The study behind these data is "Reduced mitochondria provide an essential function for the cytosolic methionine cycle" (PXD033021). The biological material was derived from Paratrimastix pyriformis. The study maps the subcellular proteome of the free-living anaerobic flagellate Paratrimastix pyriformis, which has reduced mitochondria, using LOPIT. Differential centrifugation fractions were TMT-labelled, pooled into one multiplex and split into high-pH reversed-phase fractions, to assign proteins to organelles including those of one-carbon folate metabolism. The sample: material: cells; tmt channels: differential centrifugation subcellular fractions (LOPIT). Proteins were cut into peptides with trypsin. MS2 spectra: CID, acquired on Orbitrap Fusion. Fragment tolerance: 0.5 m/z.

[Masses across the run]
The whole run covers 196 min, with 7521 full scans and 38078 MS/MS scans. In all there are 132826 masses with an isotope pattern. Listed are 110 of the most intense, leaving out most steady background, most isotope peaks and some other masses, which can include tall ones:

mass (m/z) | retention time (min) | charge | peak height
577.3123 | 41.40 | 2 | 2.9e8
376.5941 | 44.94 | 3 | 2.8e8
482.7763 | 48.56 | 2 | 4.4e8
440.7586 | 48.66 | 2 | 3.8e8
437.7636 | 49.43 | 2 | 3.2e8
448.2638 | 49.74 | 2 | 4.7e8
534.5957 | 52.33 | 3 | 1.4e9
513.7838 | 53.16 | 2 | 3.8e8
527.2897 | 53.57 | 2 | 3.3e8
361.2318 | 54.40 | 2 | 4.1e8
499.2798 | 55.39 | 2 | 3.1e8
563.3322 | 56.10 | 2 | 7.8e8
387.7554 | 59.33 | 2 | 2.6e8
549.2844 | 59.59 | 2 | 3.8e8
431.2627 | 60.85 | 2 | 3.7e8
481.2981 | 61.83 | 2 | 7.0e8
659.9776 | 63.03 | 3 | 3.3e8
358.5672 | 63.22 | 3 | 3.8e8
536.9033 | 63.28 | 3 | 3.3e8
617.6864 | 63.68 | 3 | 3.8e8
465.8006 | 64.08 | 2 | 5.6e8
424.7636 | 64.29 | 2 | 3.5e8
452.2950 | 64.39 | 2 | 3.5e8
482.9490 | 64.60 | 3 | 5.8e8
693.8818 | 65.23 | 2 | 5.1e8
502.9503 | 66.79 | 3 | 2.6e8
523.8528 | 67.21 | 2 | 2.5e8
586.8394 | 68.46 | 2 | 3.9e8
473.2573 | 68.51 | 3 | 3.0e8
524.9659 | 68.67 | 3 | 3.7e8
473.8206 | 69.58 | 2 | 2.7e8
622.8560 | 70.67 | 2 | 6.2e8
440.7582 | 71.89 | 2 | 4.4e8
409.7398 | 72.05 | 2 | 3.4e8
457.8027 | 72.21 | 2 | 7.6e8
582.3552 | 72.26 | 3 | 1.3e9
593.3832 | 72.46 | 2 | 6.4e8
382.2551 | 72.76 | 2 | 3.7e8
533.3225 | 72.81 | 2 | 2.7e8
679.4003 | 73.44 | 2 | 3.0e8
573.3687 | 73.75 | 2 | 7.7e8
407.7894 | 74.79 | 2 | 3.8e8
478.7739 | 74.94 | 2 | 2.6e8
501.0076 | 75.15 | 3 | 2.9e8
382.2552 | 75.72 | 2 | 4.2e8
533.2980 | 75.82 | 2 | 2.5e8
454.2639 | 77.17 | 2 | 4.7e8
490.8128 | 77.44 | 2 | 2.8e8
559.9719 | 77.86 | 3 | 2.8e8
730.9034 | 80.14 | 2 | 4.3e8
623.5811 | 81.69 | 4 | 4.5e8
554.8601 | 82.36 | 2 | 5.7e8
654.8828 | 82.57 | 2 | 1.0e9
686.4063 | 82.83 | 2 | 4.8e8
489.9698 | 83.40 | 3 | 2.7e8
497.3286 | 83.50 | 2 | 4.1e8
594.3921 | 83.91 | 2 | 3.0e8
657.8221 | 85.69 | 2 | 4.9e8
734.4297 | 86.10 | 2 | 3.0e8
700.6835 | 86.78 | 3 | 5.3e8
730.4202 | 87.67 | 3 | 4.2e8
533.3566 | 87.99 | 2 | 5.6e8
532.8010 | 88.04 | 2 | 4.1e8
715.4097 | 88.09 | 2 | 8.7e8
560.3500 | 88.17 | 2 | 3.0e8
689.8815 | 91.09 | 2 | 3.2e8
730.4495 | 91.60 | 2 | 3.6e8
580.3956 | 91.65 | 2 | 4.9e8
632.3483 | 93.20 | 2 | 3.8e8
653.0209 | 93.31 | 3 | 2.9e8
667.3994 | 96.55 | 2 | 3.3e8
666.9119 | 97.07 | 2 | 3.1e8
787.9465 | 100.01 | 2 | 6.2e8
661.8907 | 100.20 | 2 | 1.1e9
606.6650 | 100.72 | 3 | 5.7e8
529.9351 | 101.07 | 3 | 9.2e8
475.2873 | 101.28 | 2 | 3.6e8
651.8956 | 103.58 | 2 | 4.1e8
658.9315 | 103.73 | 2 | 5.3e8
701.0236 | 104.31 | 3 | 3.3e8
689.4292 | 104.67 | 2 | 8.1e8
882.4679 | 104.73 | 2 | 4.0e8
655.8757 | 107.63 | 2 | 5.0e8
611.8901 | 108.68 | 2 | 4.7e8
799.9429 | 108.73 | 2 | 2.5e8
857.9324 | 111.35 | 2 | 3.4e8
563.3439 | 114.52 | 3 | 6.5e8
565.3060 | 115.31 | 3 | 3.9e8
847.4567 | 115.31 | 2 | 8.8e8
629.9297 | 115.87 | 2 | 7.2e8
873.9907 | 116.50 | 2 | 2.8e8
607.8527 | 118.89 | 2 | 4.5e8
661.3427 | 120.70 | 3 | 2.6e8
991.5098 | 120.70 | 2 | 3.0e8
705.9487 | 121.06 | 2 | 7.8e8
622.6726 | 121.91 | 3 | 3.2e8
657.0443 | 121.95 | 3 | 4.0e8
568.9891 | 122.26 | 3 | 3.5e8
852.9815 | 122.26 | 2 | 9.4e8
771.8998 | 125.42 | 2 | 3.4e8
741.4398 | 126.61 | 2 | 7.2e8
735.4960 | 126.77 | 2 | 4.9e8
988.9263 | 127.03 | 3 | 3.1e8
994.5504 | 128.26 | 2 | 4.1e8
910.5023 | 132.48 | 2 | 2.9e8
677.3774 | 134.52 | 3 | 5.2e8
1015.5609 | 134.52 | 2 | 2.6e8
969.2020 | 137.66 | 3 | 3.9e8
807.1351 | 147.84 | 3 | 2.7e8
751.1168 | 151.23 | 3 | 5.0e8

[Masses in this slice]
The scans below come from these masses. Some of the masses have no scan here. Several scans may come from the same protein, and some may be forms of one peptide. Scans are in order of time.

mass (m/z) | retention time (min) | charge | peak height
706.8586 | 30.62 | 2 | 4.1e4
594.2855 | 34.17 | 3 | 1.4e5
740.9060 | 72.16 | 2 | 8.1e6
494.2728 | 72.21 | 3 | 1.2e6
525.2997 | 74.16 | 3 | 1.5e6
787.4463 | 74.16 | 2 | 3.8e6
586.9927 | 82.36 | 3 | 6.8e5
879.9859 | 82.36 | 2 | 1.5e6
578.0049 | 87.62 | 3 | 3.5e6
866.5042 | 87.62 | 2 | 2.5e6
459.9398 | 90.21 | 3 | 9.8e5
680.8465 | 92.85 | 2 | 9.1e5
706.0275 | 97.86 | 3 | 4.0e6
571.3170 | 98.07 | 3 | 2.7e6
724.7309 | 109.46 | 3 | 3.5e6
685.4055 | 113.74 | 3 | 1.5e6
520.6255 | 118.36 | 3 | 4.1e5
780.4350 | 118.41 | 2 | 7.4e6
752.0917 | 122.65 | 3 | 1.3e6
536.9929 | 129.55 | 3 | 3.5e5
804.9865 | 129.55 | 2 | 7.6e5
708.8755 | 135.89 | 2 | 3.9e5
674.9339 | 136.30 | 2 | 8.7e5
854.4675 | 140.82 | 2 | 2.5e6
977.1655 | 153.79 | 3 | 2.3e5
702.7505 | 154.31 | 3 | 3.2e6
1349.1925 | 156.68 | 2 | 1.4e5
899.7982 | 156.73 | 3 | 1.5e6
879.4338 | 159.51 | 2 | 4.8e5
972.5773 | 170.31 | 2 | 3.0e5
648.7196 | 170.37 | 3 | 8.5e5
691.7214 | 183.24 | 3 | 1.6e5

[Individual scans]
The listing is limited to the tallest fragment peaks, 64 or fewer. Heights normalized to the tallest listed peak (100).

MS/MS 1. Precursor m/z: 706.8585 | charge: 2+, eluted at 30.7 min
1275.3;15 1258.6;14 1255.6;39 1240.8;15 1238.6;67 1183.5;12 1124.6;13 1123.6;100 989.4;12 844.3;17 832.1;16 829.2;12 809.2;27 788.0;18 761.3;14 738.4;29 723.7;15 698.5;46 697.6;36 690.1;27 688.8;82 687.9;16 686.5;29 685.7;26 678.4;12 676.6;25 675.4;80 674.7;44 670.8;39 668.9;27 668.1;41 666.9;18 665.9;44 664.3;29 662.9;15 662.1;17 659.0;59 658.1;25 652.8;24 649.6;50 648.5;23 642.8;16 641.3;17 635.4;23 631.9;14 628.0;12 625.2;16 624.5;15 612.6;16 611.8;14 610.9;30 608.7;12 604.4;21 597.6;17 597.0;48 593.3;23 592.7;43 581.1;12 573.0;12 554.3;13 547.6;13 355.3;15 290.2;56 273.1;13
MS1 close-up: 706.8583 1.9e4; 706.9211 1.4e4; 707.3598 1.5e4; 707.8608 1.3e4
Matched peaks: 1123.6 (b9), 675.4 (y6), 1238.6 (b10), 290.2 (y2), 697.6 (precursor-H2O 2+), 738.4 (b5), 604.4 (y5), 625.2 (b4), 273.1 (y2-NH3), 1124.6 (b9 M+1)
Peptide: [TMT6plex]-GSHNLAQADDR (0.95)
From: Beta-glucosidase 4 (PAPYR_3664, A0ABQ8URW1)

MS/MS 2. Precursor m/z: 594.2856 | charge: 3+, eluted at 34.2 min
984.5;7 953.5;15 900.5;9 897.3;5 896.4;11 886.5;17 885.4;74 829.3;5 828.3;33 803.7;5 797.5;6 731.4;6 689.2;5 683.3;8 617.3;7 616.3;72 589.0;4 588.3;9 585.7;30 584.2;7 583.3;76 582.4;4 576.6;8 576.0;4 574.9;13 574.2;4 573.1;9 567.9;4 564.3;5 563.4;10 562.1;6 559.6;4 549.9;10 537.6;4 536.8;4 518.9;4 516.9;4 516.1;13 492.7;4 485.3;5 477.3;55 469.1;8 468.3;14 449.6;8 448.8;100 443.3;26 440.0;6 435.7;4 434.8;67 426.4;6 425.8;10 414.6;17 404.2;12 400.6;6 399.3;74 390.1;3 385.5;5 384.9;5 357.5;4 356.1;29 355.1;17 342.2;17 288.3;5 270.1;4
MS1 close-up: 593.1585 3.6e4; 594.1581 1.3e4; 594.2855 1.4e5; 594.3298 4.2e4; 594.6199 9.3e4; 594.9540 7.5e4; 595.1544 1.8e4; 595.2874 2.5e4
Matched peaks: 448.8 (b6 2+), 583.3 (b9 2+), 885.4 (y8), 399.3 (b5 2+), 616.3 (y5), 477.3 (b7 2+), 828.3 (y7), 443.3 (y8 2+), 342.2 (b4 2+), 886.5 (y8 M+1), 414.6 (y7 2+), 953.5 (b7), 468.3 (b2), 404.2 (y3), 896.4 (b6), 549.9 (y10 2+), 588.3 (precursor-H2O 3+), 683.3 (b4), 984.5 (y9), 617.3 (y5 M+1), 797.5 (b5), 731.4 (y6), 897.3 (b6 M+1), 829.3 (y7 M+1), 492.7 (y9 2+)
Peptide: [TMT6plex]-THSQNVGPDPDNDR (0.99)
From: 1-phosphatidylinositol-3-phosphate 5-kinase (PAPYR_8462, A0ABQ8UHQ3)

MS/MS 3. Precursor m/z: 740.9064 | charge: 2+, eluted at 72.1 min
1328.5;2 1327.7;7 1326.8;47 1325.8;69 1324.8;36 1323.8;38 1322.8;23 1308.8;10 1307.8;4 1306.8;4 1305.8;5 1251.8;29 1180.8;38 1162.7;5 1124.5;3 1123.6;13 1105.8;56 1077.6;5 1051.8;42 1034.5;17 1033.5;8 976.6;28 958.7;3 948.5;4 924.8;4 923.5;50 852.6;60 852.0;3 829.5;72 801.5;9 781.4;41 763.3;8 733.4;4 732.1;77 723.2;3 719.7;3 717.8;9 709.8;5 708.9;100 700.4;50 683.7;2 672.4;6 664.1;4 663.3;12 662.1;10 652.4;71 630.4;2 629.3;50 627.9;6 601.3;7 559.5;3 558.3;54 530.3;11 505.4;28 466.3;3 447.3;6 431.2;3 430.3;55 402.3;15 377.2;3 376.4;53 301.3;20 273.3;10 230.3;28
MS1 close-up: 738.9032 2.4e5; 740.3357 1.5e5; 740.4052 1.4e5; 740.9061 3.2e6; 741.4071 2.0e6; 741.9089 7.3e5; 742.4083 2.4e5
Matched peaks: 732.1 (precursor-H2O 2+), 829.5 (b6), 652.4 (y3), 852.6 (y5), 1105.8 (b8), 430.3 (b2), 558.3 (b3), 376.4 (y1), 923.5 (y6), 629.3 (b4), 700.4 (b5), 1051.8 (y7), 781.4 (y4), 1180.8 (y8), 505.4 (y2), 976.6 (b7), 301.3 (b1), 1034.5 (y7-NH3), 402.3 (a2), 530.3 (a3), 273.3 (a1), 801.5 (a6), 763.3 (y4-H2O), 1033.5 (y7-H2O), 672.4 (a5), 1162.7 (y8-H2O), 1077.6 (a8), 948.5 (a7), 958.7 (b7-H2O), 431.2 (b2 M+1), 559.5 (b3 M+1), 377.2 (y1 M+1), 630.4 (b4 M+1)
Peptide: [TMT6plex]-AEQAAEFEK[TMT6plex] (0.99)
From: 1-phosphatidylinositol-3-phosphate 5-kinase (PAPYR_8462, A0ABQ8UHQ3)

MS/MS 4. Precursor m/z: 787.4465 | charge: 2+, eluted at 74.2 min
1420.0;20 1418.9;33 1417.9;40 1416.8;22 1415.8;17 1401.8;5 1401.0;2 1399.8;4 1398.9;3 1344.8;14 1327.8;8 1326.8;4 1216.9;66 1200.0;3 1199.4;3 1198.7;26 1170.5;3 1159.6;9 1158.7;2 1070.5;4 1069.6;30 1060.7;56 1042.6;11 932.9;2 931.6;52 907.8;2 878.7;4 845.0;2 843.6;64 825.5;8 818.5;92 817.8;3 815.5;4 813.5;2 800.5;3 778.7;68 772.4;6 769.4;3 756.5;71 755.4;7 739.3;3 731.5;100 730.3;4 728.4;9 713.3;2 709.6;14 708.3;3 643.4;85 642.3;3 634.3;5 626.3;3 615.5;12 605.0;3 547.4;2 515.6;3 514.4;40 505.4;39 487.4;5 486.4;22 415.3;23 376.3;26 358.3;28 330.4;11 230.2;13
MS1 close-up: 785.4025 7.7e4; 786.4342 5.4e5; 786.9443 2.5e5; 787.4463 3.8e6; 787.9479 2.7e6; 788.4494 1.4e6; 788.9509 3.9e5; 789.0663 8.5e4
Matched peaks: 731.5 (y4), 818.5 (y5), 643.4 (b4), 756.5 (b5), 778.7 (precursor-H2O 2+), 1216.9 (y9), 843.6 (b6), 1060.7 (y7), 931.6 (y6), 514.4 (b3), 505.4 (y2), 1069.6 (b8), 358.3 (b1), 376.3 (y1), 1198.7 (b9), 415.3 (b2), 486.4 (a3), 615.5 (a4), 330.4 (a1), 1042.6 (y7-H2O), 1159.6 (y8), 825.5 (b6-H2O), 634.3 (y3), 815.5 (a6), 1070.5 (b8 M+1), 626.3 (b4-NH3), 800.5 (y5-H2O)
Peptide: [TMT6plex]-QGVEISPEEK[TMT6plex] (0.99)
From: Substrate of the Dot/Icm secretion system (PAPYR_10111, A0ABQ8U6Q5)

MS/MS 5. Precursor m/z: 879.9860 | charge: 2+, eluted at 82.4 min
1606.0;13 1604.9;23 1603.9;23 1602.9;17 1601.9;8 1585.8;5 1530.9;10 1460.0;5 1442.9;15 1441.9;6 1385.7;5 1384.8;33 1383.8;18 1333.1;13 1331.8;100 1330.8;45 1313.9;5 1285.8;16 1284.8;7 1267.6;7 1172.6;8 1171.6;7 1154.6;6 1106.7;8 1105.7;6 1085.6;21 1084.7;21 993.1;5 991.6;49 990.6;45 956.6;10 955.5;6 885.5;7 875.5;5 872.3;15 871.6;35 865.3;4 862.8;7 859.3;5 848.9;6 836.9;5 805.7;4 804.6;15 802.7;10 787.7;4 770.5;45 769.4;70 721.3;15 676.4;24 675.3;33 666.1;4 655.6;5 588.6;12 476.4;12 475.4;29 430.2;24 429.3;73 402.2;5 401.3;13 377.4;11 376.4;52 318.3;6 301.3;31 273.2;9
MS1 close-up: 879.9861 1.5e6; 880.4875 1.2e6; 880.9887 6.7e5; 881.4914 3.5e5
Matched peaks: 429.3 (b2), 769.4 (b5), 376.4 (y1), 1330.8 (y10), 990.6 (y7), 770.5 (b5 M+1), 301.3 (b1), 475.4 (y2), 430.2 (b2 M+1), 1084.7 (b8), 1383.8 (b11), 804.6 (y5), 401.3 (a2), 588.6 (y3), 476.4 (y2 M+1), 377.4 (y1 M+1), 273.2 (a1), 1284.8 (b10), 1171.6 (b9), 1267.6 (b10-NH3), 1105.7 (y8), 955.5 (b7), 1441.9 (y11-NH3), 1154.6 (b9-NH3), 875.5 (y6), 805.7 (y5 M+1), 666.1 (y10 2+)
Peptide: [TMT6plex]-AQPQDDAESLVK[TMT6plex] (0.99)
From: Protein kinase domain-containing protein (PAPYR_478, A0ABQ8UTN7)

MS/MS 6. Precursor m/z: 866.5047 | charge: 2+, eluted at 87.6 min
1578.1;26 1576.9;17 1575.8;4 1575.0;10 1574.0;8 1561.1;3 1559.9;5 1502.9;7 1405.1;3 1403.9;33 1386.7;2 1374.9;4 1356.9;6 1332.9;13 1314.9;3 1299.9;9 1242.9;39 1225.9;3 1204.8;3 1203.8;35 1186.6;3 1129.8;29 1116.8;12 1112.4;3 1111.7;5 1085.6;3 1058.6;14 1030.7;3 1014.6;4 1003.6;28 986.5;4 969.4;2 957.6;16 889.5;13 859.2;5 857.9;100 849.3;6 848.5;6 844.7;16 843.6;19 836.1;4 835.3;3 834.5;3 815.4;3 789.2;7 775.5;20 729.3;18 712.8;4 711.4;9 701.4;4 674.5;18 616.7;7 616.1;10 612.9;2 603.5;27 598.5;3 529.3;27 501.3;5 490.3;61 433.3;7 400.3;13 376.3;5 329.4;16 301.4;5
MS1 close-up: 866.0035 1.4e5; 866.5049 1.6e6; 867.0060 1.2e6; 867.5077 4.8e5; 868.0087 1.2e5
Matched peaks: 857.9 (precursor-H2O 2+), 490.3 (y3), 1242.9 (b10), 1203.8 (y10), 1403.9 (y12), 1129.8 (b9), 1003.6 (y8), 603.5 (y4), 529.3 (b3), 775.5 (y6), 843.6 (b6), 729.3 (b5), 674.5 (y5), 329.4 (b1), 957.6 (b7), 1058.6 (b8), 400.3 (b2), 889.5 (y7), 1332.9 (y11), 1116.8 (y9), 616.1 (b4), 1299.9 (b11), 711.4 (b5-H2O), 433.3 (y2), 1356.9 (b12), 376.3 (y1), 1111.7 (b9-H2O), 301.4 (a1), 501.3 (a3), 701.4 (a5), 986.5 (y8-NH3), 1405.1 (y12 M+1), 1186.6 (y10-NH3), 598.5 (b4-H2O), 1030.7 (a8), 1314.9 (y11-H2O), 1204.8 (y10 M+1), 1225.9 (b10-NH3), 1386.7 (y12-NH3)
Peptide: [TMT6plex]-VAESLNNTAIGGK[TMT6plex] (0.99)
From: Pre-rrna-processing protein esf2 (PAPYR_1375, A0ABQ8UST1)

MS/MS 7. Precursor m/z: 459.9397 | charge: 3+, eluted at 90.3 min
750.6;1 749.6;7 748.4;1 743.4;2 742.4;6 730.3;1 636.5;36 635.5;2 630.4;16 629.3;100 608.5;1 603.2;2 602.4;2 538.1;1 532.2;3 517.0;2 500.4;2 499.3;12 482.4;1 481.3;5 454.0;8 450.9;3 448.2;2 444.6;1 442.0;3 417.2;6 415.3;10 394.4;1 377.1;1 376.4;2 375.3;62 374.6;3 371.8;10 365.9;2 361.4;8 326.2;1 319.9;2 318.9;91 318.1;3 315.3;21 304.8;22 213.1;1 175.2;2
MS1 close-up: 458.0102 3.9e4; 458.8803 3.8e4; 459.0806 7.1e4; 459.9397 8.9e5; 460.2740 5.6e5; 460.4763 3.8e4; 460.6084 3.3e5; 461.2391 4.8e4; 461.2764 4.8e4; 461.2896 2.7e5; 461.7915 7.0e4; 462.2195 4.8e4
Matched peaks: 629.3 (y5), 318.9 (b4 2+), 375.3 (b5 2+), 636.5 (b4), 315.3 (y5 2+), 630.4 (y5 M+1), 499.3 (b3), 371.8 (y6 2+), 749.6 (b5), 417.2 (y3), 742.4 (y6), 532.2 (y4), 602.4 (b9 2+), 175.2 (y1), 500.4 (b3 M+1), 743.4 (y6 M+1), 750.6 (b5 M+1)
Peptide: [TMT6plex]-VLGHLPDLER (0.99)
From: DNA mismatch repair protein Msh6 (PAPYR_8310, A0ABQ8UFL5)

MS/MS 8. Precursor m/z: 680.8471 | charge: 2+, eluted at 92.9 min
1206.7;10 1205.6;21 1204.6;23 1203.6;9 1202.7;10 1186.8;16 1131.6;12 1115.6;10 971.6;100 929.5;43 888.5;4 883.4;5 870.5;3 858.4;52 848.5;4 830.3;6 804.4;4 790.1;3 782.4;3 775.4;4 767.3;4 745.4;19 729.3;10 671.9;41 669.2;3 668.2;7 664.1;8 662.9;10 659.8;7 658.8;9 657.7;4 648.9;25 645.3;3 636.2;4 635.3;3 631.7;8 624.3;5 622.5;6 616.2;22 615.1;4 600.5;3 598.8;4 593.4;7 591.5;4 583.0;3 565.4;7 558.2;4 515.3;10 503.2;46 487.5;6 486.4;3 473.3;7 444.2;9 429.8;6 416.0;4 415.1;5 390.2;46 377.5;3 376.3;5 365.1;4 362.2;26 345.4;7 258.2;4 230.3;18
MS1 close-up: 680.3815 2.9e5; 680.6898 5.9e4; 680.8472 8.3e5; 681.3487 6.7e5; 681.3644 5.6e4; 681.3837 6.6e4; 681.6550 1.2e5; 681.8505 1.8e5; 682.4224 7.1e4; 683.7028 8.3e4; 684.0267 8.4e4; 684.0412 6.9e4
Matched peaks: 971.6 (y8), 858.4 (b5), 503.2 (y4), 390.2 (b1), 929.5 (b6), 671.9 (precursor-H2O 2+), 362.2 (a1), 616.2 (b3), 745.4 (y6), 729.3 (b4), 1115.6 (b7), 415.1 (y3-NH3)
Peptide: [TMT6plex]-C[Carbamidomethyl]PELEAWAR (0.99)
From: Protein farnesyltransferase/geranylgeranyltransferase type-1 subunit alpha (PAPYR_7841, A0ABQ8UEK9)

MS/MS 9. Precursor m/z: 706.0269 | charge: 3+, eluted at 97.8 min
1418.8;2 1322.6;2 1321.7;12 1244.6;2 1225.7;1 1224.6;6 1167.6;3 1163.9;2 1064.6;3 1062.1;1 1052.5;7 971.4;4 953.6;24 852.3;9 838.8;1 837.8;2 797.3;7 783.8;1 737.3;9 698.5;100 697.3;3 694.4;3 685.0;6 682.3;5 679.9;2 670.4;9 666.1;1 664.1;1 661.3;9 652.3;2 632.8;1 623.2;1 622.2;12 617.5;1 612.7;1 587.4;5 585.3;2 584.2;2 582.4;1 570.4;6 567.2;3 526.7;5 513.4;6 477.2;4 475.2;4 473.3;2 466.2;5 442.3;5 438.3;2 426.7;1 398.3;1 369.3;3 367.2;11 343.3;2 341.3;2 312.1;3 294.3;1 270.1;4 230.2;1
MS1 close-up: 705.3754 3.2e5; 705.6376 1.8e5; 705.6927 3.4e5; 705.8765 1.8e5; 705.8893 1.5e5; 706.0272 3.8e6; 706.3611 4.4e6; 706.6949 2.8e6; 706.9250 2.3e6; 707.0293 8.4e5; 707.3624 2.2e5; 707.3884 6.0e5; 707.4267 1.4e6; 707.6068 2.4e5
Matched peaks: 698.5 (b5), 953.6 (y7), 1321.7 (y11), 622.2 (y4), 670.4 (a5), 852.3 (y6), 737.3 (y5), 661.3 (y11 2+), 1052.5 (y8), 1224.6 (y10), 513.4 (b3), 570.4 (b4), 526.7 (y8 2+), 442.3 (b2), 971.4 (b16 2+), 475.2 (y3), 477.2 (y7 2+), 1064.6 (b9), 1167.6 (y9), 369.3 (y5 2+), 1418.8 (y12), 652.3 (y11-H2O 2+), 1322.6 (y11 M+1), 623.2 (y4 M+1), 1225.7 (y10 M+1)
Peptide: [TMT6plex]-IVAGQPPGDVTDDFYHR (0.99)
From: Beta-glucosidase 4 (PAPYR_3664, A0ABQ8URW1)

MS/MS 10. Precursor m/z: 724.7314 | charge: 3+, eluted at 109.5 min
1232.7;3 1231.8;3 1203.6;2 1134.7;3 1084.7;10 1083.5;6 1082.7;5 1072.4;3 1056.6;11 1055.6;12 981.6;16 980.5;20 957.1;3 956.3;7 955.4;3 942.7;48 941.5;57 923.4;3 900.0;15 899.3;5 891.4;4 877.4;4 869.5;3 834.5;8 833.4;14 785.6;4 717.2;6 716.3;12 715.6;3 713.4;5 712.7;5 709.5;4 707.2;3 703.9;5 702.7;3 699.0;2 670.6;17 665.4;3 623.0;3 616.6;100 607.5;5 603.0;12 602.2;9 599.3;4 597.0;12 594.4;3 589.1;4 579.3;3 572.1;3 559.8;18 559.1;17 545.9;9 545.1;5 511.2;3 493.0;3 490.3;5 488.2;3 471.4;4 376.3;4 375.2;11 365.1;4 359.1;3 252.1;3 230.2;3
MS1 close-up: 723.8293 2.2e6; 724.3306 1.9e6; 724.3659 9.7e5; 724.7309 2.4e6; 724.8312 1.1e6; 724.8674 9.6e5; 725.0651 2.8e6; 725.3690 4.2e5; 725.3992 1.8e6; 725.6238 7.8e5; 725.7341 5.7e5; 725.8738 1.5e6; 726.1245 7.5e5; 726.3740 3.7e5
Matched peaks: 616.6 (b8 2+), 941.5 (y8), 980.5 (b6), 559.8 (b7 2+), 670.6 (y11 2+), 833.4 (b5), 1055.6 (y9), 597.0 (y10 2+), 716.3 (y6), 375.2 (y3), 834.5 (b5 M+1), 717.2 (y6 M+1), 490.3 (y4), 785.6 (b11 2+), 599.3 (b3), 1231.8 (b8)
Peptide: [TMT6plex]-IQQAYFHNPQLLDLSR (0.99)
From: Substrate of the Dot/Icm secretion system (PAPYR_10111, A0ABQ8U6Q5)

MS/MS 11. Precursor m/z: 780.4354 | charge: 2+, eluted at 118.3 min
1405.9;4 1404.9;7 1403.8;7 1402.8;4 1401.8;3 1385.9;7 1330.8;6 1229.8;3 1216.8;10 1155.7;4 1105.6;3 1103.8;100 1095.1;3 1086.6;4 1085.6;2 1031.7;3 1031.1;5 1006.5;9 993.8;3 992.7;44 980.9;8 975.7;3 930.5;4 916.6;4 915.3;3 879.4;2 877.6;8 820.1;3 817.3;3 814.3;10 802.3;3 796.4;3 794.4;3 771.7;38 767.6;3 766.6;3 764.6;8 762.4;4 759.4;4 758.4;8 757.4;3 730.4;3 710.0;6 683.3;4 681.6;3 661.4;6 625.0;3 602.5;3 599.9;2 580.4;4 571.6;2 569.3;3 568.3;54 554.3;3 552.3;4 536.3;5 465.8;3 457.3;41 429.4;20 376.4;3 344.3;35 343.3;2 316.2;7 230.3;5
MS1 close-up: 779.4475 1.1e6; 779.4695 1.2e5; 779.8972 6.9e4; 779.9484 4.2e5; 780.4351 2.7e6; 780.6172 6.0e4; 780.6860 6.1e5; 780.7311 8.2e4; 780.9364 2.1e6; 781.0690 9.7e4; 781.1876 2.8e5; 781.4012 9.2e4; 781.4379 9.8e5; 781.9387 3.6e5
Matched peaks: 1103.8 (y9), 568.3 (y4), 992.7 (b7), 457.3 (b2), 771.7 (precursor-H2O 2+), 344.3 (b1), 429.4 (a2), 1216.8 (y10), 1006.5 (y8), 764.6 (b5), 877.6 (b6), 1385.9 (b10), 316.2 (a1), 536.3 (b3-H2O), 1086.6 (y9-NH3), 683.3 (y5), 552.3 (y9 2+), 1155.7 (b8), 796.4 (y6), 569.3 (y4 M+1), 993.8 (b7 M+1), 975.7 (b7-NH3), 554.3 (b3), 1085.6 (y9-H2O)
Peptide: [TMT6plex]-NLPPLLDYTER (0.99)
From: Substrate of the Dot/Icm secretion system (PAPYR_10111, A0ABQ8U6Q5)

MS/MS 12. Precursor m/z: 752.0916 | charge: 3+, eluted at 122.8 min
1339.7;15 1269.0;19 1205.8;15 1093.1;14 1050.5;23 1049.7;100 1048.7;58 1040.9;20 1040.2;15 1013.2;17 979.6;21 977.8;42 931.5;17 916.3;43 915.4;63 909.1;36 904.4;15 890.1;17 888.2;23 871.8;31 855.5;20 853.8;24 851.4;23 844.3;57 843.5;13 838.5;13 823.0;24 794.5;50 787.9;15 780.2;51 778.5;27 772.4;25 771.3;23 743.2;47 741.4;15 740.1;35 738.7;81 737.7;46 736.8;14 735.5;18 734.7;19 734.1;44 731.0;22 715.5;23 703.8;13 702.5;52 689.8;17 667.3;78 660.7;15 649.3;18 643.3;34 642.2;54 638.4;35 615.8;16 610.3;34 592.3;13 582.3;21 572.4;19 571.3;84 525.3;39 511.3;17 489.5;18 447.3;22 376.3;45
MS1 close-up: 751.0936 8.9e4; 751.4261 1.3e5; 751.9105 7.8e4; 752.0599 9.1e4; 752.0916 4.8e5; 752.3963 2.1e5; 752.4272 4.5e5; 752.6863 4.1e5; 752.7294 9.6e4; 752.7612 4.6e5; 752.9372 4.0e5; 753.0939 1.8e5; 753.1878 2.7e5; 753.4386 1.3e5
Matched peaks: 1049.7 (b7), 738.7 (y11 2+), 667.3 (y4), 702.5 (b10 2+), 780.2 (y5), 794.5 (b12 2+), 737.7 (b11 2+), 376.3 (y1), 977.8 (y15 2+), 525.3 (b7 2+), 638.4 (b9 2+), 610.3 (y3), 778.5 (b5), 823.0 (b13 2+), 853.8 (y13 2+), 851.4 (y6), 1050.5 (b7 M+1), 447.3 (y2), 979.6 (y7), 649.3 (y4-H2O), 904.4 (b14 2+), 1205.8 (y9), 660.7 (y10 2+), 592.3 (y3-H2O)
Peptide: [TMT6plex]-ATFNDRDLIQALGYAK[TMT6plex] (0.99)
From: Protein kinase domain-containing protein (PAPYR_478, A0ABQ8UTN7)

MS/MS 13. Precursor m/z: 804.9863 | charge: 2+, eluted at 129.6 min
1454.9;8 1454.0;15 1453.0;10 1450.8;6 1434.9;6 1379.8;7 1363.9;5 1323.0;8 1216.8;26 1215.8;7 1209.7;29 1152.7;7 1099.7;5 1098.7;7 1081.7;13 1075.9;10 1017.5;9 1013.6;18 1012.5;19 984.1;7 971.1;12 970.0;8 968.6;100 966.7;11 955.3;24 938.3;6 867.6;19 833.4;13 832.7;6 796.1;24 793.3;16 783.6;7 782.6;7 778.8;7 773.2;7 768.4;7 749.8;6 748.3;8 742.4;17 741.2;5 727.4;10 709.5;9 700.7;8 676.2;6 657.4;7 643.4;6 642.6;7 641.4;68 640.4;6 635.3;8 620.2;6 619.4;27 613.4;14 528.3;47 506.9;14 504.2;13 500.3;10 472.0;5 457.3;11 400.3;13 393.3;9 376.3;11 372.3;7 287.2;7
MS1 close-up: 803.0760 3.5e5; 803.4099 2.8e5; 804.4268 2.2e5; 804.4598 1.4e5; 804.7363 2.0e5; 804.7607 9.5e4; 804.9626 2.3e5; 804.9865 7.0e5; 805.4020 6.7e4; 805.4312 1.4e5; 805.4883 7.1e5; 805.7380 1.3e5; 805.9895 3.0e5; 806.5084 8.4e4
Matched peaks: 968.6 (y9), 641.4 (b5), 528.3 (b4), 1209.7 (y12), 796.1 (precursor-H2O 2+), 867.6 (b7), 742.4 (y7), 613.4 (a5), 400.3 (b2), 1081.7 (y10), 457.3 (b3), 966.7 (b8), 500.3 (a4), 372.3 (a2), 1152.7 (y11), 642.6 (b5 M+1), 287.2 (b1), 1434.9 (b13), 643.4 (y6), 1363.9 (b12)
Peptide: [TMT6plex]-GIGAIPEVVLNAAR (0.99)
From: 1-phosphatidylinositol-3-phosphate 5-kinase (PAPYR_8462, A0ABQ8UHQ3)

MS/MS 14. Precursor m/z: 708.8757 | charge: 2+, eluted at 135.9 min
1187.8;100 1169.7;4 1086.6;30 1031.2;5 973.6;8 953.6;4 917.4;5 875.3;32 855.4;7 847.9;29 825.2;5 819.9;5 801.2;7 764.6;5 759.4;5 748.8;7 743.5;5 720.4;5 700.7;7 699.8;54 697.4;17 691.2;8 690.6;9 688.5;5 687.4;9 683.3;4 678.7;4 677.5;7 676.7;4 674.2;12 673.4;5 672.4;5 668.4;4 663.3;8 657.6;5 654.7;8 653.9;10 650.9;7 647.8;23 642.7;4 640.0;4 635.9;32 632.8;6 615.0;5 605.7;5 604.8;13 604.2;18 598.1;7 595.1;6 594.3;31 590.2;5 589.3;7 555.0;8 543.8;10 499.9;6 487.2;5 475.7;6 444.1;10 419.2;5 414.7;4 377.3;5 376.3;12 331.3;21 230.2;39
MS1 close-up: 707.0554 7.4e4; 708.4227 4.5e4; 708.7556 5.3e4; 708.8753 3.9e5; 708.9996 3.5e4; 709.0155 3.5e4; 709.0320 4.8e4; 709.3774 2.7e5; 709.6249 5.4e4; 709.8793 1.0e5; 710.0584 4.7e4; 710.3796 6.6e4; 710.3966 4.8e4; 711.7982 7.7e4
Matched peaks: none
Peptide: none found

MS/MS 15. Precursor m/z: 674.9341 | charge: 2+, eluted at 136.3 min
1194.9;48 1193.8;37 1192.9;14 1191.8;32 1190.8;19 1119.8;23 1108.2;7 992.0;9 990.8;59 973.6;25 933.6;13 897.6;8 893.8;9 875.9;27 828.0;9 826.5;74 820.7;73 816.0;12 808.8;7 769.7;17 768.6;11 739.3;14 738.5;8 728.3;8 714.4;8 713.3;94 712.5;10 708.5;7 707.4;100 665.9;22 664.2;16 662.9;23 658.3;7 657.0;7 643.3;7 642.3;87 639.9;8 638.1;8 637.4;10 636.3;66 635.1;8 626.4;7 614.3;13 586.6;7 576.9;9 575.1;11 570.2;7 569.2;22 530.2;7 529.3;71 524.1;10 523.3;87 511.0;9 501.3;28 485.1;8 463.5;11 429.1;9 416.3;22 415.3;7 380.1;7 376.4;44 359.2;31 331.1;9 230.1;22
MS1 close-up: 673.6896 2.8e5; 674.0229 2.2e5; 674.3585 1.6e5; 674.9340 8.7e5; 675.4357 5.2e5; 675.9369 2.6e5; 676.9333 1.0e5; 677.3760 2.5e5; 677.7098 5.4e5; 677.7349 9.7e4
Matched peaks: 707.4 (y4), 713.3 (b5), 523.3 (y2), 642.3 (b4), 826.5 (b6), 820.7 (y5), 529.3 (b3), 636.3 (y3), 376.4 (y1), 359.2 (y1-NH3), 501.3 (a3), 973.6 (b7), 416.3 (b2), 665.9 (precursor-H2O 2+), 933.6 (y6), 637.4 (y3 M+1), 524.1 (y2 M+1), 714.4 (b5 M+1), 530.2 (b3 M+1), 643.3 (b4 M+1), 708.5 (y4 M+1)
Peptide: [TMT6plex]-GELIALFK[TMT6plex] (0.98)
From: 1-phosphatidylinositol-3-phosphate 5-kinase (PAPYR_8462, A0ABQ8UHQ3)

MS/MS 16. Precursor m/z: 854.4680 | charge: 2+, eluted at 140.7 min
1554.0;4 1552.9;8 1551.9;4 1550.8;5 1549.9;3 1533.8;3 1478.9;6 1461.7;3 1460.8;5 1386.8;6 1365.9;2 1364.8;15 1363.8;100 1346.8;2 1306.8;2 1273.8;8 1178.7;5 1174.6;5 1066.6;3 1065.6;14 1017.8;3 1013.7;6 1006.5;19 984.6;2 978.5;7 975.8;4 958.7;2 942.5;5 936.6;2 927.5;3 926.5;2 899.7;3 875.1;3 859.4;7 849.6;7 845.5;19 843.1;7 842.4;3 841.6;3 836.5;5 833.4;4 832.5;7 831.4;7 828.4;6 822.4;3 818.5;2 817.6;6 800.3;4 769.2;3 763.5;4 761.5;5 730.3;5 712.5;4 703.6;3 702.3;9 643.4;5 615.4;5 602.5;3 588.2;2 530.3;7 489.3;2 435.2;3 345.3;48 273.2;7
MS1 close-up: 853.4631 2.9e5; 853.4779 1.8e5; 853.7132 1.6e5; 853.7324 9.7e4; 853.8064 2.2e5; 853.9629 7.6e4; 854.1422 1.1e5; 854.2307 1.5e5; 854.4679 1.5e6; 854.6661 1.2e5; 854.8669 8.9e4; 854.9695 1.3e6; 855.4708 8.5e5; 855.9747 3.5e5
Matched peaks: 1363.8 (y12), 345.3 (b1), 845.5 (precursor-H2O 2+), 1006.5 (b7), 1364.8 (y12 M+1), 1065.6 (y9), 702.3 (y6 or a5), 1273.8 (b10), 530.3 (b3), 849.6 (y7), 859.4 (b6), 1386.8 (b11), 1178.7 (y10), 643.4 (b4), 615.4 (a4), 1174.6 (b9), 730.3 (b5), 712.5 (b5-H2O), 841.6 (b6-H2O), 435.2 (y3), 1533.8 (b12), 1066.6 (y9 M+1), 1346.8 (y12-NH3), 1306.8 (y11)
Peptide: [TMT6plex]-N[Deamidated]GQLSEFPAVIFR (0.99)
From: 1-phosphatidylinositol-3-phosphate 5-kinase (PAPYR_8462, A0ABQ8UHQ3)

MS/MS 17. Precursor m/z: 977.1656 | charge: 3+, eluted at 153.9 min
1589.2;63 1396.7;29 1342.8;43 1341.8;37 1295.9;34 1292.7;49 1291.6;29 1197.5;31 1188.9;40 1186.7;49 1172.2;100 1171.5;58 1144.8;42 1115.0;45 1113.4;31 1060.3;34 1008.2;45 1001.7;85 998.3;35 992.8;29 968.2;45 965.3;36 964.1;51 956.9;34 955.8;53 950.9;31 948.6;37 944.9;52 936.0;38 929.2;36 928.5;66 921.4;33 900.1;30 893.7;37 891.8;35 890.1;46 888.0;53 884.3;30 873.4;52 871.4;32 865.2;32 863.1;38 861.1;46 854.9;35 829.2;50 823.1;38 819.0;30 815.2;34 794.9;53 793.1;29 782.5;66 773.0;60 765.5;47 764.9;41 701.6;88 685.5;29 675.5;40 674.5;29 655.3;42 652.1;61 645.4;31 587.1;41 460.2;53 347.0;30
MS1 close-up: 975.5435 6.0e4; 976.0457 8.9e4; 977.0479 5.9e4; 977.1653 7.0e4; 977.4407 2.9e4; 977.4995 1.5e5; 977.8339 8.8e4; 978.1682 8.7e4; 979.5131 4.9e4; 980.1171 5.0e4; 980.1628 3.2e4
Matched peaks: 701.6 (y6), 1001.7 (b15 2+), 928.5 (y8 or y17 2+), 782.5 (b4), 460.2 (y4), 794.9 (b11 2+), 873.4 (b13 2+), 1115.0 (b17 2+), 1342.8 (b21 2+), 1341.8 (y12), 871.4 (y16 2+), 347.0 (y3), 992.8 (b15-H2O 2+ or y18 2+)
Peptide: [TMT6plex]-FYEIYENDADVGVQELNLQLTAR (0.90)
From: DNA mismatch repair protein Msh6 (PAPYR_8310, A0ABQ8UFL5)

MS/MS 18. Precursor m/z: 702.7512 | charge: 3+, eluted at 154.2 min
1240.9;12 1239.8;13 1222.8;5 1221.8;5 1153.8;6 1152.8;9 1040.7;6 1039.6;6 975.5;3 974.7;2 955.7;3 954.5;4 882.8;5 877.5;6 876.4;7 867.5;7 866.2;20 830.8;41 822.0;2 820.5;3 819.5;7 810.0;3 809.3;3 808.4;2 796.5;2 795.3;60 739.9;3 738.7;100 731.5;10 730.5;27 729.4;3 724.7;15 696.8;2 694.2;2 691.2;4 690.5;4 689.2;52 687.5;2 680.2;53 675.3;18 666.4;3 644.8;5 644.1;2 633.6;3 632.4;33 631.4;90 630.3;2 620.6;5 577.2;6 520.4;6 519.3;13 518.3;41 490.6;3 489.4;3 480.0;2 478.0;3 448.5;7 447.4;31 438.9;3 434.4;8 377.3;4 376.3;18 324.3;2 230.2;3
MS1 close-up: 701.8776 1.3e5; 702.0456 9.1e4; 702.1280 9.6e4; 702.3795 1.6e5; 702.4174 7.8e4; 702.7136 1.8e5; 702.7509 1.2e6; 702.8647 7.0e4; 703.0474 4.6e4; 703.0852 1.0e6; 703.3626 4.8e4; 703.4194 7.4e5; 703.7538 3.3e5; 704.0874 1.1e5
Matched peaks: 738.7 (b11 2+), 631.4 (y4), 795.3 (b12 2+), 689.2 (b10 2+), 518.3 (y3), 830.8 (b13 2+), 632.4 (y4 M+1), 447.4 (y2), 730.5 (y5), 866.2 (b14 2+), 376.3 (y1), 519.3 (y3 M+1), 1239.8 (b9), 1240.9 (b9 M+1), 731.5 (y5 M+1), 1152.8 (b8), 819.5 (b5), 876.4 (b6), 448.5 (y2 M+1), 867.5 (y6), 1153.8 (b8 M+1), 1039.6 (b7), 620.6 (b9 2+), 882.8 (y14 2+), 377.3 (y1 M+1), 690.5 (b4), 954.5 (y7), 478.0 (y7 2+), 820.5 (b5 M+1), 955.7 (y7 M+1)
Peptide: [TMT6plex]-IAYLEGYLSHVLAAK[TMT6plex] (0.99)
From: Beta-glucosidase 4 (PAPYR_3664, A0ABQ8URW1)

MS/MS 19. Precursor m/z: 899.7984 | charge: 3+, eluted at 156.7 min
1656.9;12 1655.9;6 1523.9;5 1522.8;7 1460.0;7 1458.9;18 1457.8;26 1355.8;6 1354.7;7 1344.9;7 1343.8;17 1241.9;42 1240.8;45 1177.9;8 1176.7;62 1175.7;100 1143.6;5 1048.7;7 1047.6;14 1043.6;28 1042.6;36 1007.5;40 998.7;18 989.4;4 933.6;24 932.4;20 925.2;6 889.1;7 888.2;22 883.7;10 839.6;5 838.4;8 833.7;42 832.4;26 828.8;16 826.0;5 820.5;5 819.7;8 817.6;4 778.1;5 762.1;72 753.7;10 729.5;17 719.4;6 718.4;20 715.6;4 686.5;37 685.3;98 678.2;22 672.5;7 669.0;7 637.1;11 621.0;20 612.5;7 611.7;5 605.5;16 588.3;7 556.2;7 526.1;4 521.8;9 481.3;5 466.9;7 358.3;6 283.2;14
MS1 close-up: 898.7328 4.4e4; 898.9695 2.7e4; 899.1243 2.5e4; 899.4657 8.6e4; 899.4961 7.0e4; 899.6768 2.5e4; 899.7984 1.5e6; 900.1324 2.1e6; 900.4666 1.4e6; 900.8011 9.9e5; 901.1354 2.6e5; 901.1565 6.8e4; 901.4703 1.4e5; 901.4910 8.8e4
Matched peaks: 1175.7 (b8), 685.3 (y5), 762.1 (y13 2+), 1176.7 (b8 M+1), 1240.8 (y10), 1241.9 (y10 M+1), 833.7 (b5), 1007.5 (b16 2+), 686.5 (y5 M+1), 1042.6 (y8), 1043.6 (y8 M+1), 832.4 (y6), 1457.8 (b11), 678.2 (y11 2+), 621.0 (y10 2+), 718.4 (b4), 932.4 (b6), 1458.9 (b11 M+1), 729.5 (b11 2+), 1343.8 (b10), 828.8 (b13 2+), 605.5 (b3), 1047.6 (b7), 637.1 (b9 2+), 883.7 (y15 2+), 521.8 (y8 2+), 819.7 (b13-H2O 2+), 672.5 (b10 2+), 1344.9 (b10 M+1), 1354.7 (y11), 669.0 (y11-H2O 2+), 1048.7 (b7 M+1), 1522.8 (y13), 588.3 (y4), 1655.9 (b13), 1355.8 (y11 M+1), 719.4 (b4 M+1), 1523.9 (y13 M+1), 826.0 (y14 2+), 778.1 (b12 2+), 1143.6 (y9)
Peptide: [TMT6plex]-DFIIDVDQPANPTPLFPSYYR (0.99)
From: Substrate of the Dot/Icm secretion system (PAPYR_10111, A0ABQ8U6Q5)

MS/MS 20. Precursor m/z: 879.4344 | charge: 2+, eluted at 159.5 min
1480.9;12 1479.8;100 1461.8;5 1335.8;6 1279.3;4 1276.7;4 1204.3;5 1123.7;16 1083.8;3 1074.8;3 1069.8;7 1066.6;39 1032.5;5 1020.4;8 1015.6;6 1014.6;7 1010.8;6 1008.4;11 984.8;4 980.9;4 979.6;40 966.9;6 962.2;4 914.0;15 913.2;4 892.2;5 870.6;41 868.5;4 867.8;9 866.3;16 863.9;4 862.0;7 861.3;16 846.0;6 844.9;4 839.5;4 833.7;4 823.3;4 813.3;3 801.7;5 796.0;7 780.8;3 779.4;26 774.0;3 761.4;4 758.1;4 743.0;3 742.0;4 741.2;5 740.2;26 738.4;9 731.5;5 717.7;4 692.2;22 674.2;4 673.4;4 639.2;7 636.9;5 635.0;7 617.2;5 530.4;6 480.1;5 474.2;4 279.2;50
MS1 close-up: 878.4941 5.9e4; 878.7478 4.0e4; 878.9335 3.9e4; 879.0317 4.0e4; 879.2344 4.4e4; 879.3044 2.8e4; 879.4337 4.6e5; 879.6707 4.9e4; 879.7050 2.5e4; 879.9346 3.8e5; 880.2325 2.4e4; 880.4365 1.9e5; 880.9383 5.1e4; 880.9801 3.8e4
Matched peaks: 1479.8 (b12), 279.2 (y2), 870.6 (precursor-H2O 2+), 979.6 (b6), 1066.6 (b7), 779.4 (y8), 692.2 (y7), 866.3 (b5), 1123.7 (b8), 1480.9 (b12 M+1), 738.4 (b4), 1020.4 (y10), 639.2 (b3), 1335.8 (b10), 617.2 (y6-H2O), 1461.8 (b12-H2O), 761.4 (y8-H2O), 674.2 (y7-H2O)
Peptide: [TMT6plex]-FFDVQLSGPDGSPY (0.99)
From: Protein farnesyltransferase/geranylgeranyltransferase type-1 subunit alpha (PAPYR_7841, A0ABQ8UEK9)

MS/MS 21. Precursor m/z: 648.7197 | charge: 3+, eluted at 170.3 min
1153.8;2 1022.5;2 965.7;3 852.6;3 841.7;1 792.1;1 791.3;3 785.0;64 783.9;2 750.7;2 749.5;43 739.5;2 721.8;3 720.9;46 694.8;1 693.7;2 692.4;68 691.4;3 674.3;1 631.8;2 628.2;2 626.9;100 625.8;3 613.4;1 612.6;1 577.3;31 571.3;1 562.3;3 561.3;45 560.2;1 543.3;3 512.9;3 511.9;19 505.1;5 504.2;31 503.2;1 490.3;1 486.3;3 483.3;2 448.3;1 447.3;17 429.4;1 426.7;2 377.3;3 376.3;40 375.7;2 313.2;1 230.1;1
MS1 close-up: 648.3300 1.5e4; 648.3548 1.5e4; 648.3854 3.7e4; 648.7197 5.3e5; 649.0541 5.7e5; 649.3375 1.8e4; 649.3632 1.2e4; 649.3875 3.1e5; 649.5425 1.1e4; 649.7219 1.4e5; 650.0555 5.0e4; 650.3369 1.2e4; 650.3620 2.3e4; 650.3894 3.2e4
Matched peaks: 626.9 (b10 2+), 692.4 (y5), 785.0 (b14 2+), 720.9 (b12 2+), 561.3 (y4), 749.5 (b13 2+), 376.3 (y1), 577.3 (b9 2+), 504.2 (y3), 511.9 (b8 2+), 447.3 (y2), 505.1 (y3 M+1), 852.6 (b6), 377.3 (y1 M+1), 965.7 (b7), 562.3 (y4 M+1), 791.3 (y6), 486.3 (y3-H2O), 448.3 (y2 M+1)
Peptide: [TMT6plex]-LLDPALLGMVMGGAK[TMT6plex] (0.99)
From: Pre-rrna-processing protein esf2 (PAPYR_1375, A0ABQ8UST1)

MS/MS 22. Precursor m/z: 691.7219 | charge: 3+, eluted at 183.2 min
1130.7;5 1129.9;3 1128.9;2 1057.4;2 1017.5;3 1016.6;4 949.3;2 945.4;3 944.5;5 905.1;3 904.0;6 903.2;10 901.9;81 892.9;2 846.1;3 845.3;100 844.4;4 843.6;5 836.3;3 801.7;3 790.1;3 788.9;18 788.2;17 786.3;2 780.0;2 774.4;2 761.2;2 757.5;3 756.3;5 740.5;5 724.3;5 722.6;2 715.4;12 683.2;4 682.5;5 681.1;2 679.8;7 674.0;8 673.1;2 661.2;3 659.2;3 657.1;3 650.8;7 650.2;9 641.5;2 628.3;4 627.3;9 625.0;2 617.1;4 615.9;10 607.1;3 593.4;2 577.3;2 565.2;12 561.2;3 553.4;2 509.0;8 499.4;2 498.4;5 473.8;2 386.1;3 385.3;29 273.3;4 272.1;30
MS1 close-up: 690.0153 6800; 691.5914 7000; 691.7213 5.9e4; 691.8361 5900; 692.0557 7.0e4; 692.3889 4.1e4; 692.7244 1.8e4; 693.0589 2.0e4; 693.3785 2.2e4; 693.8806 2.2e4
Matched peaks: 845.3 (b12 2+), 901.9 (b13 2+), 272.1 (y2), 385.3 (y3), 788.2 (b11 2+), 565.2 (b7 2+), 715.4 (b10-H2O 2+ or b10-NH3 2+), 903.2 (b5), 615.9 (b8 2+), 627.3 (y5), 650.2 (b9-H2O 2+), 509.0 (b6 2+), 740.5 (b4), 498.4 (y4), 944.5 (y8), 756.3 (y6), 843.6 (y7), 628.3 (y5 M+1), 1016.6 (b6), 1017.5 (b6 M+1), 386.1 (y3 M+1), 945.4 (y8 M+1), 499.4 (y4 M+1)
Peptide: [TMT6plex]-SFLYYLLTSEELLPR (0.99)
From: Protein kinase domain-containing protein (PAPYR_478, A0ABQ8UTN7)

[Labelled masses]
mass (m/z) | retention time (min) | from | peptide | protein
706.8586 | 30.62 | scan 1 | [TMT6plex]-GSHNLAQADDR | Beta-glucosidase 4 (A0ABQ8URW1)
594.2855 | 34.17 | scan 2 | [TMT6plex]-THSQNVGPDPDNDR | 1-phosphatidylinositol-3-phosphate 5-kinase (A0ABQ8UHQ3)
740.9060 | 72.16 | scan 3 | [TMT6plex]-AEQAAEFEK[TMT6plex] | 1-phosphatidylinositol-3-phosphate 5-kinase (A0ABQ8UHQ3)
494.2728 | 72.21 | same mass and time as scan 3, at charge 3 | [TMT6plex]-AEQAAEFEK[TMT6plex] | 1-phosphatidylinositol-3-phosphate 5-kinase (A0ABQ8UHQ3)
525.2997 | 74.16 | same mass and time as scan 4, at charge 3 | [TMT6plex]-QGVEISPEEK[TMT6plex] | Substrate of the Dot/Icm secretion system (A0ABQ8U6Q5)
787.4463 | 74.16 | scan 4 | [TMT6plex]-QGVEISPEEK[TMT6plex] | Substrate of the Dot/Icm secretion system (A0ABQ8U6Q5)
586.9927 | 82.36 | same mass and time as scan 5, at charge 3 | [TMT6plex]-AQPQDDAESLVK[TMT6plex] | Protein kinase domain-containing protein (A0ABQ8UTN7)
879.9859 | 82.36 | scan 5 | [TMT6plex]-AQPQDDAESLVK[TMT6plex] | Protein kinase domain-containing protein (A0ABQ8UTN7)
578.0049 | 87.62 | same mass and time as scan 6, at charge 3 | [TMT6plex]-VAESLNNTAIGGK[TMT6plex] | Pre-rrna-processing protein esf2 (A0ABQ8UST1)
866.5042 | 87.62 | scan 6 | [TMT6plex]-VAESLNNTAIGGK[TMT6plex] | Pre-rrna-processing protein esf2 (A0ABQ8UST1)
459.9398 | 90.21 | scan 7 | [TMT6plex]-VLGHLPDLER | DNA mismatch repair protein Msh6 (A0ABQ8UFL5)
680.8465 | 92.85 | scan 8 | [TMT6plex]-C[Carbamidomethyl]PELEAWAR | Protein farnesyltransferase/geranylgeranyltransferase type-1 subunit alpha (A0ABQ8UEK9)
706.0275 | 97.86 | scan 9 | [TMT6plex]-IVAGQPPGDVTDDFYHR | Beta-glucosidase 4 (A0ABQ8URW1)
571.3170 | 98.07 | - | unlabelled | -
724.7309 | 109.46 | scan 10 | [TMT6plex]-IQQAYFHNPQLLDLSR | Substrate of the Dot/Icm secretion system (A0ABQ8U6Q5)
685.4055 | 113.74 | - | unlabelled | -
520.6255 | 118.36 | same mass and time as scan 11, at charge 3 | [TMT6plex]-NLPPLLDYTER | Substrate of the Dot/Icm secretion system (A0ABQ8U6Q5)
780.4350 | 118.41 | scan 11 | [TMT6plex]-NLPPLLDYTER | Substrate of the Dot/Icm secretion system (A0ABQ8U6Q5)
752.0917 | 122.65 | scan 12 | [TMT6plex]-ATFNDRDLIQALGYAK[TMT6plex] | Protein kinase domain-containing protein (A0ABQ8UTN7)
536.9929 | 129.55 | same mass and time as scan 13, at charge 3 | [TMT6plex]-GIGAIPEVVLNAAR | 1-phosphatidylinositol-3-phosphate 5-kinase (A0ABQ8UHQ3)
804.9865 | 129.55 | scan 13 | [TMT6plex]-GIGAIPEVVLNAAR | 1-phosphatidylinositol-3-phosphate 5-kinase (A0ABQ8UHQ3)
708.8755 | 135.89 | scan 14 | unlabelled | -
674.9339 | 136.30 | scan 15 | [TMT6plex]-GELIALFK[TMT6plex] | 1-phosphatidylinositol-3-phosphate 5-kinase (A0ABQ8UHQ3)
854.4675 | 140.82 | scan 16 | [TMT6plex]-N[Deamidated]GQLSEFPAVIFR | 1-phosphatidylinositol-3-phosphate 5-kinase (A0ABQ8UHQ3)
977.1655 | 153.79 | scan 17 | [TMT6plex]-FYEIYENDADVGVQELNLQLTAR | DNA mismatch repair protein Msh6 (A0ABQ8UFL5)
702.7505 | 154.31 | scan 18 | [TMT6plex]-IAYLEGYLSHVLAAK[TMT6plex] | Beta-glucosidase 4 (A0ABQ8URW1)
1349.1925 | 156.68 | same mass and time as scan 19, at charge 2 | [TMT6plex]-DFIIDVDQPANPTPLFPSYYR | Substrate of the Dot/Icm secretion system (A0ABQ8U6Q5)
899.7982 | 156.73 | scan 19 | [TMT6plex]-DFIIDVDQPANPTPLFPSYYR | Substrate of the Dot/Icm secretion system (A0ABQ8U6Q5)
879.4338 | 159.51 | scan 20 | [TMT6plex]-FFDVQLSGPDGSPY | Protein farnesyltransferase/geranylgeranyltransferase type-1 subunit alpha (A0ABQ8UEK9)
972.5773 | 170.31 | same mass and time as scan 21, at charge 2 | [TMT6plex]-LLDPALLGMVMGGAK[TMT6plex] | Pre-rrna-processing protein esf2 (A0ABQ8UST1)
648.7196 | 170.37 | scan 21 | [TMT6plex]-LLDPALLGMVMGGAK[TMT6plex] | Pre-rrna-processing protein esf2 (A0ABQ8UST1)
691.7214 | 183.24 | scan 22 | [TMT6plex]-SFLYYLLTSEELLPR | Protein kinase domain-containing protein (A0ABQ8UTN7)

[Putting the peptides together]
- Scans 1, 9 and 18: 3 peptides of Beta-glucosidase 4 (PAPYR_3664, A0ABQ8URW1). These scans cover residues 53-69, 196-206 and 410-424 of its 482 residues.
- Scans 2, 3, 13, 15 and 16: 5 peptides of 1-phosphatidylinositol-3-phosphate 5-kinase (PAPYR_8462, A0ABQ8UHQ3). These scans cover residues 2386-2394, 2397-2409, 2475-2488, 2492-2499 and 2537-2550 of its 2588 residues.
- Scans 4, 10, 11 and 19: 4 peptides of Substrate of the Dot/Icm secretion system (PAPYR_10111, A0ABQ8U6Q5). These scans cover residues 103-113, 167-187, 209-218 and 430-445 of its 450 residues.
- Scans 5, 12 and 22: 3 peptides of Protein kinase domain-containing protein (PAPYR_478, A0ABQ8UTN7). These scans cover residues 167-182, 234-248 and 432-443 of its 509 residues.
- Scans 6 and 21: 2 peptides of Pre-rrna-processing protein esf2 (PAPYR_1375, A0ABQ8UST1). These scans cover residues 87-99 and 215-229 of its 247 residues.
- Scans 7 and 17: 2 peptides of DNA mismatch repair protein Msh6 (PAPYR_8310, A0ABQ8UFL5). These scans cover residues 168-190 and 561-570 of its 653 residues.
- Scans 8 and 20: 2 peptides of Protein farnesyltransferase/geranylgeranyltransferase type-1 subunit alpha (PAPYR_7841, A0ABQ8UEK9). These scans cover residues 34-47 and 386-394 of its 473 residues.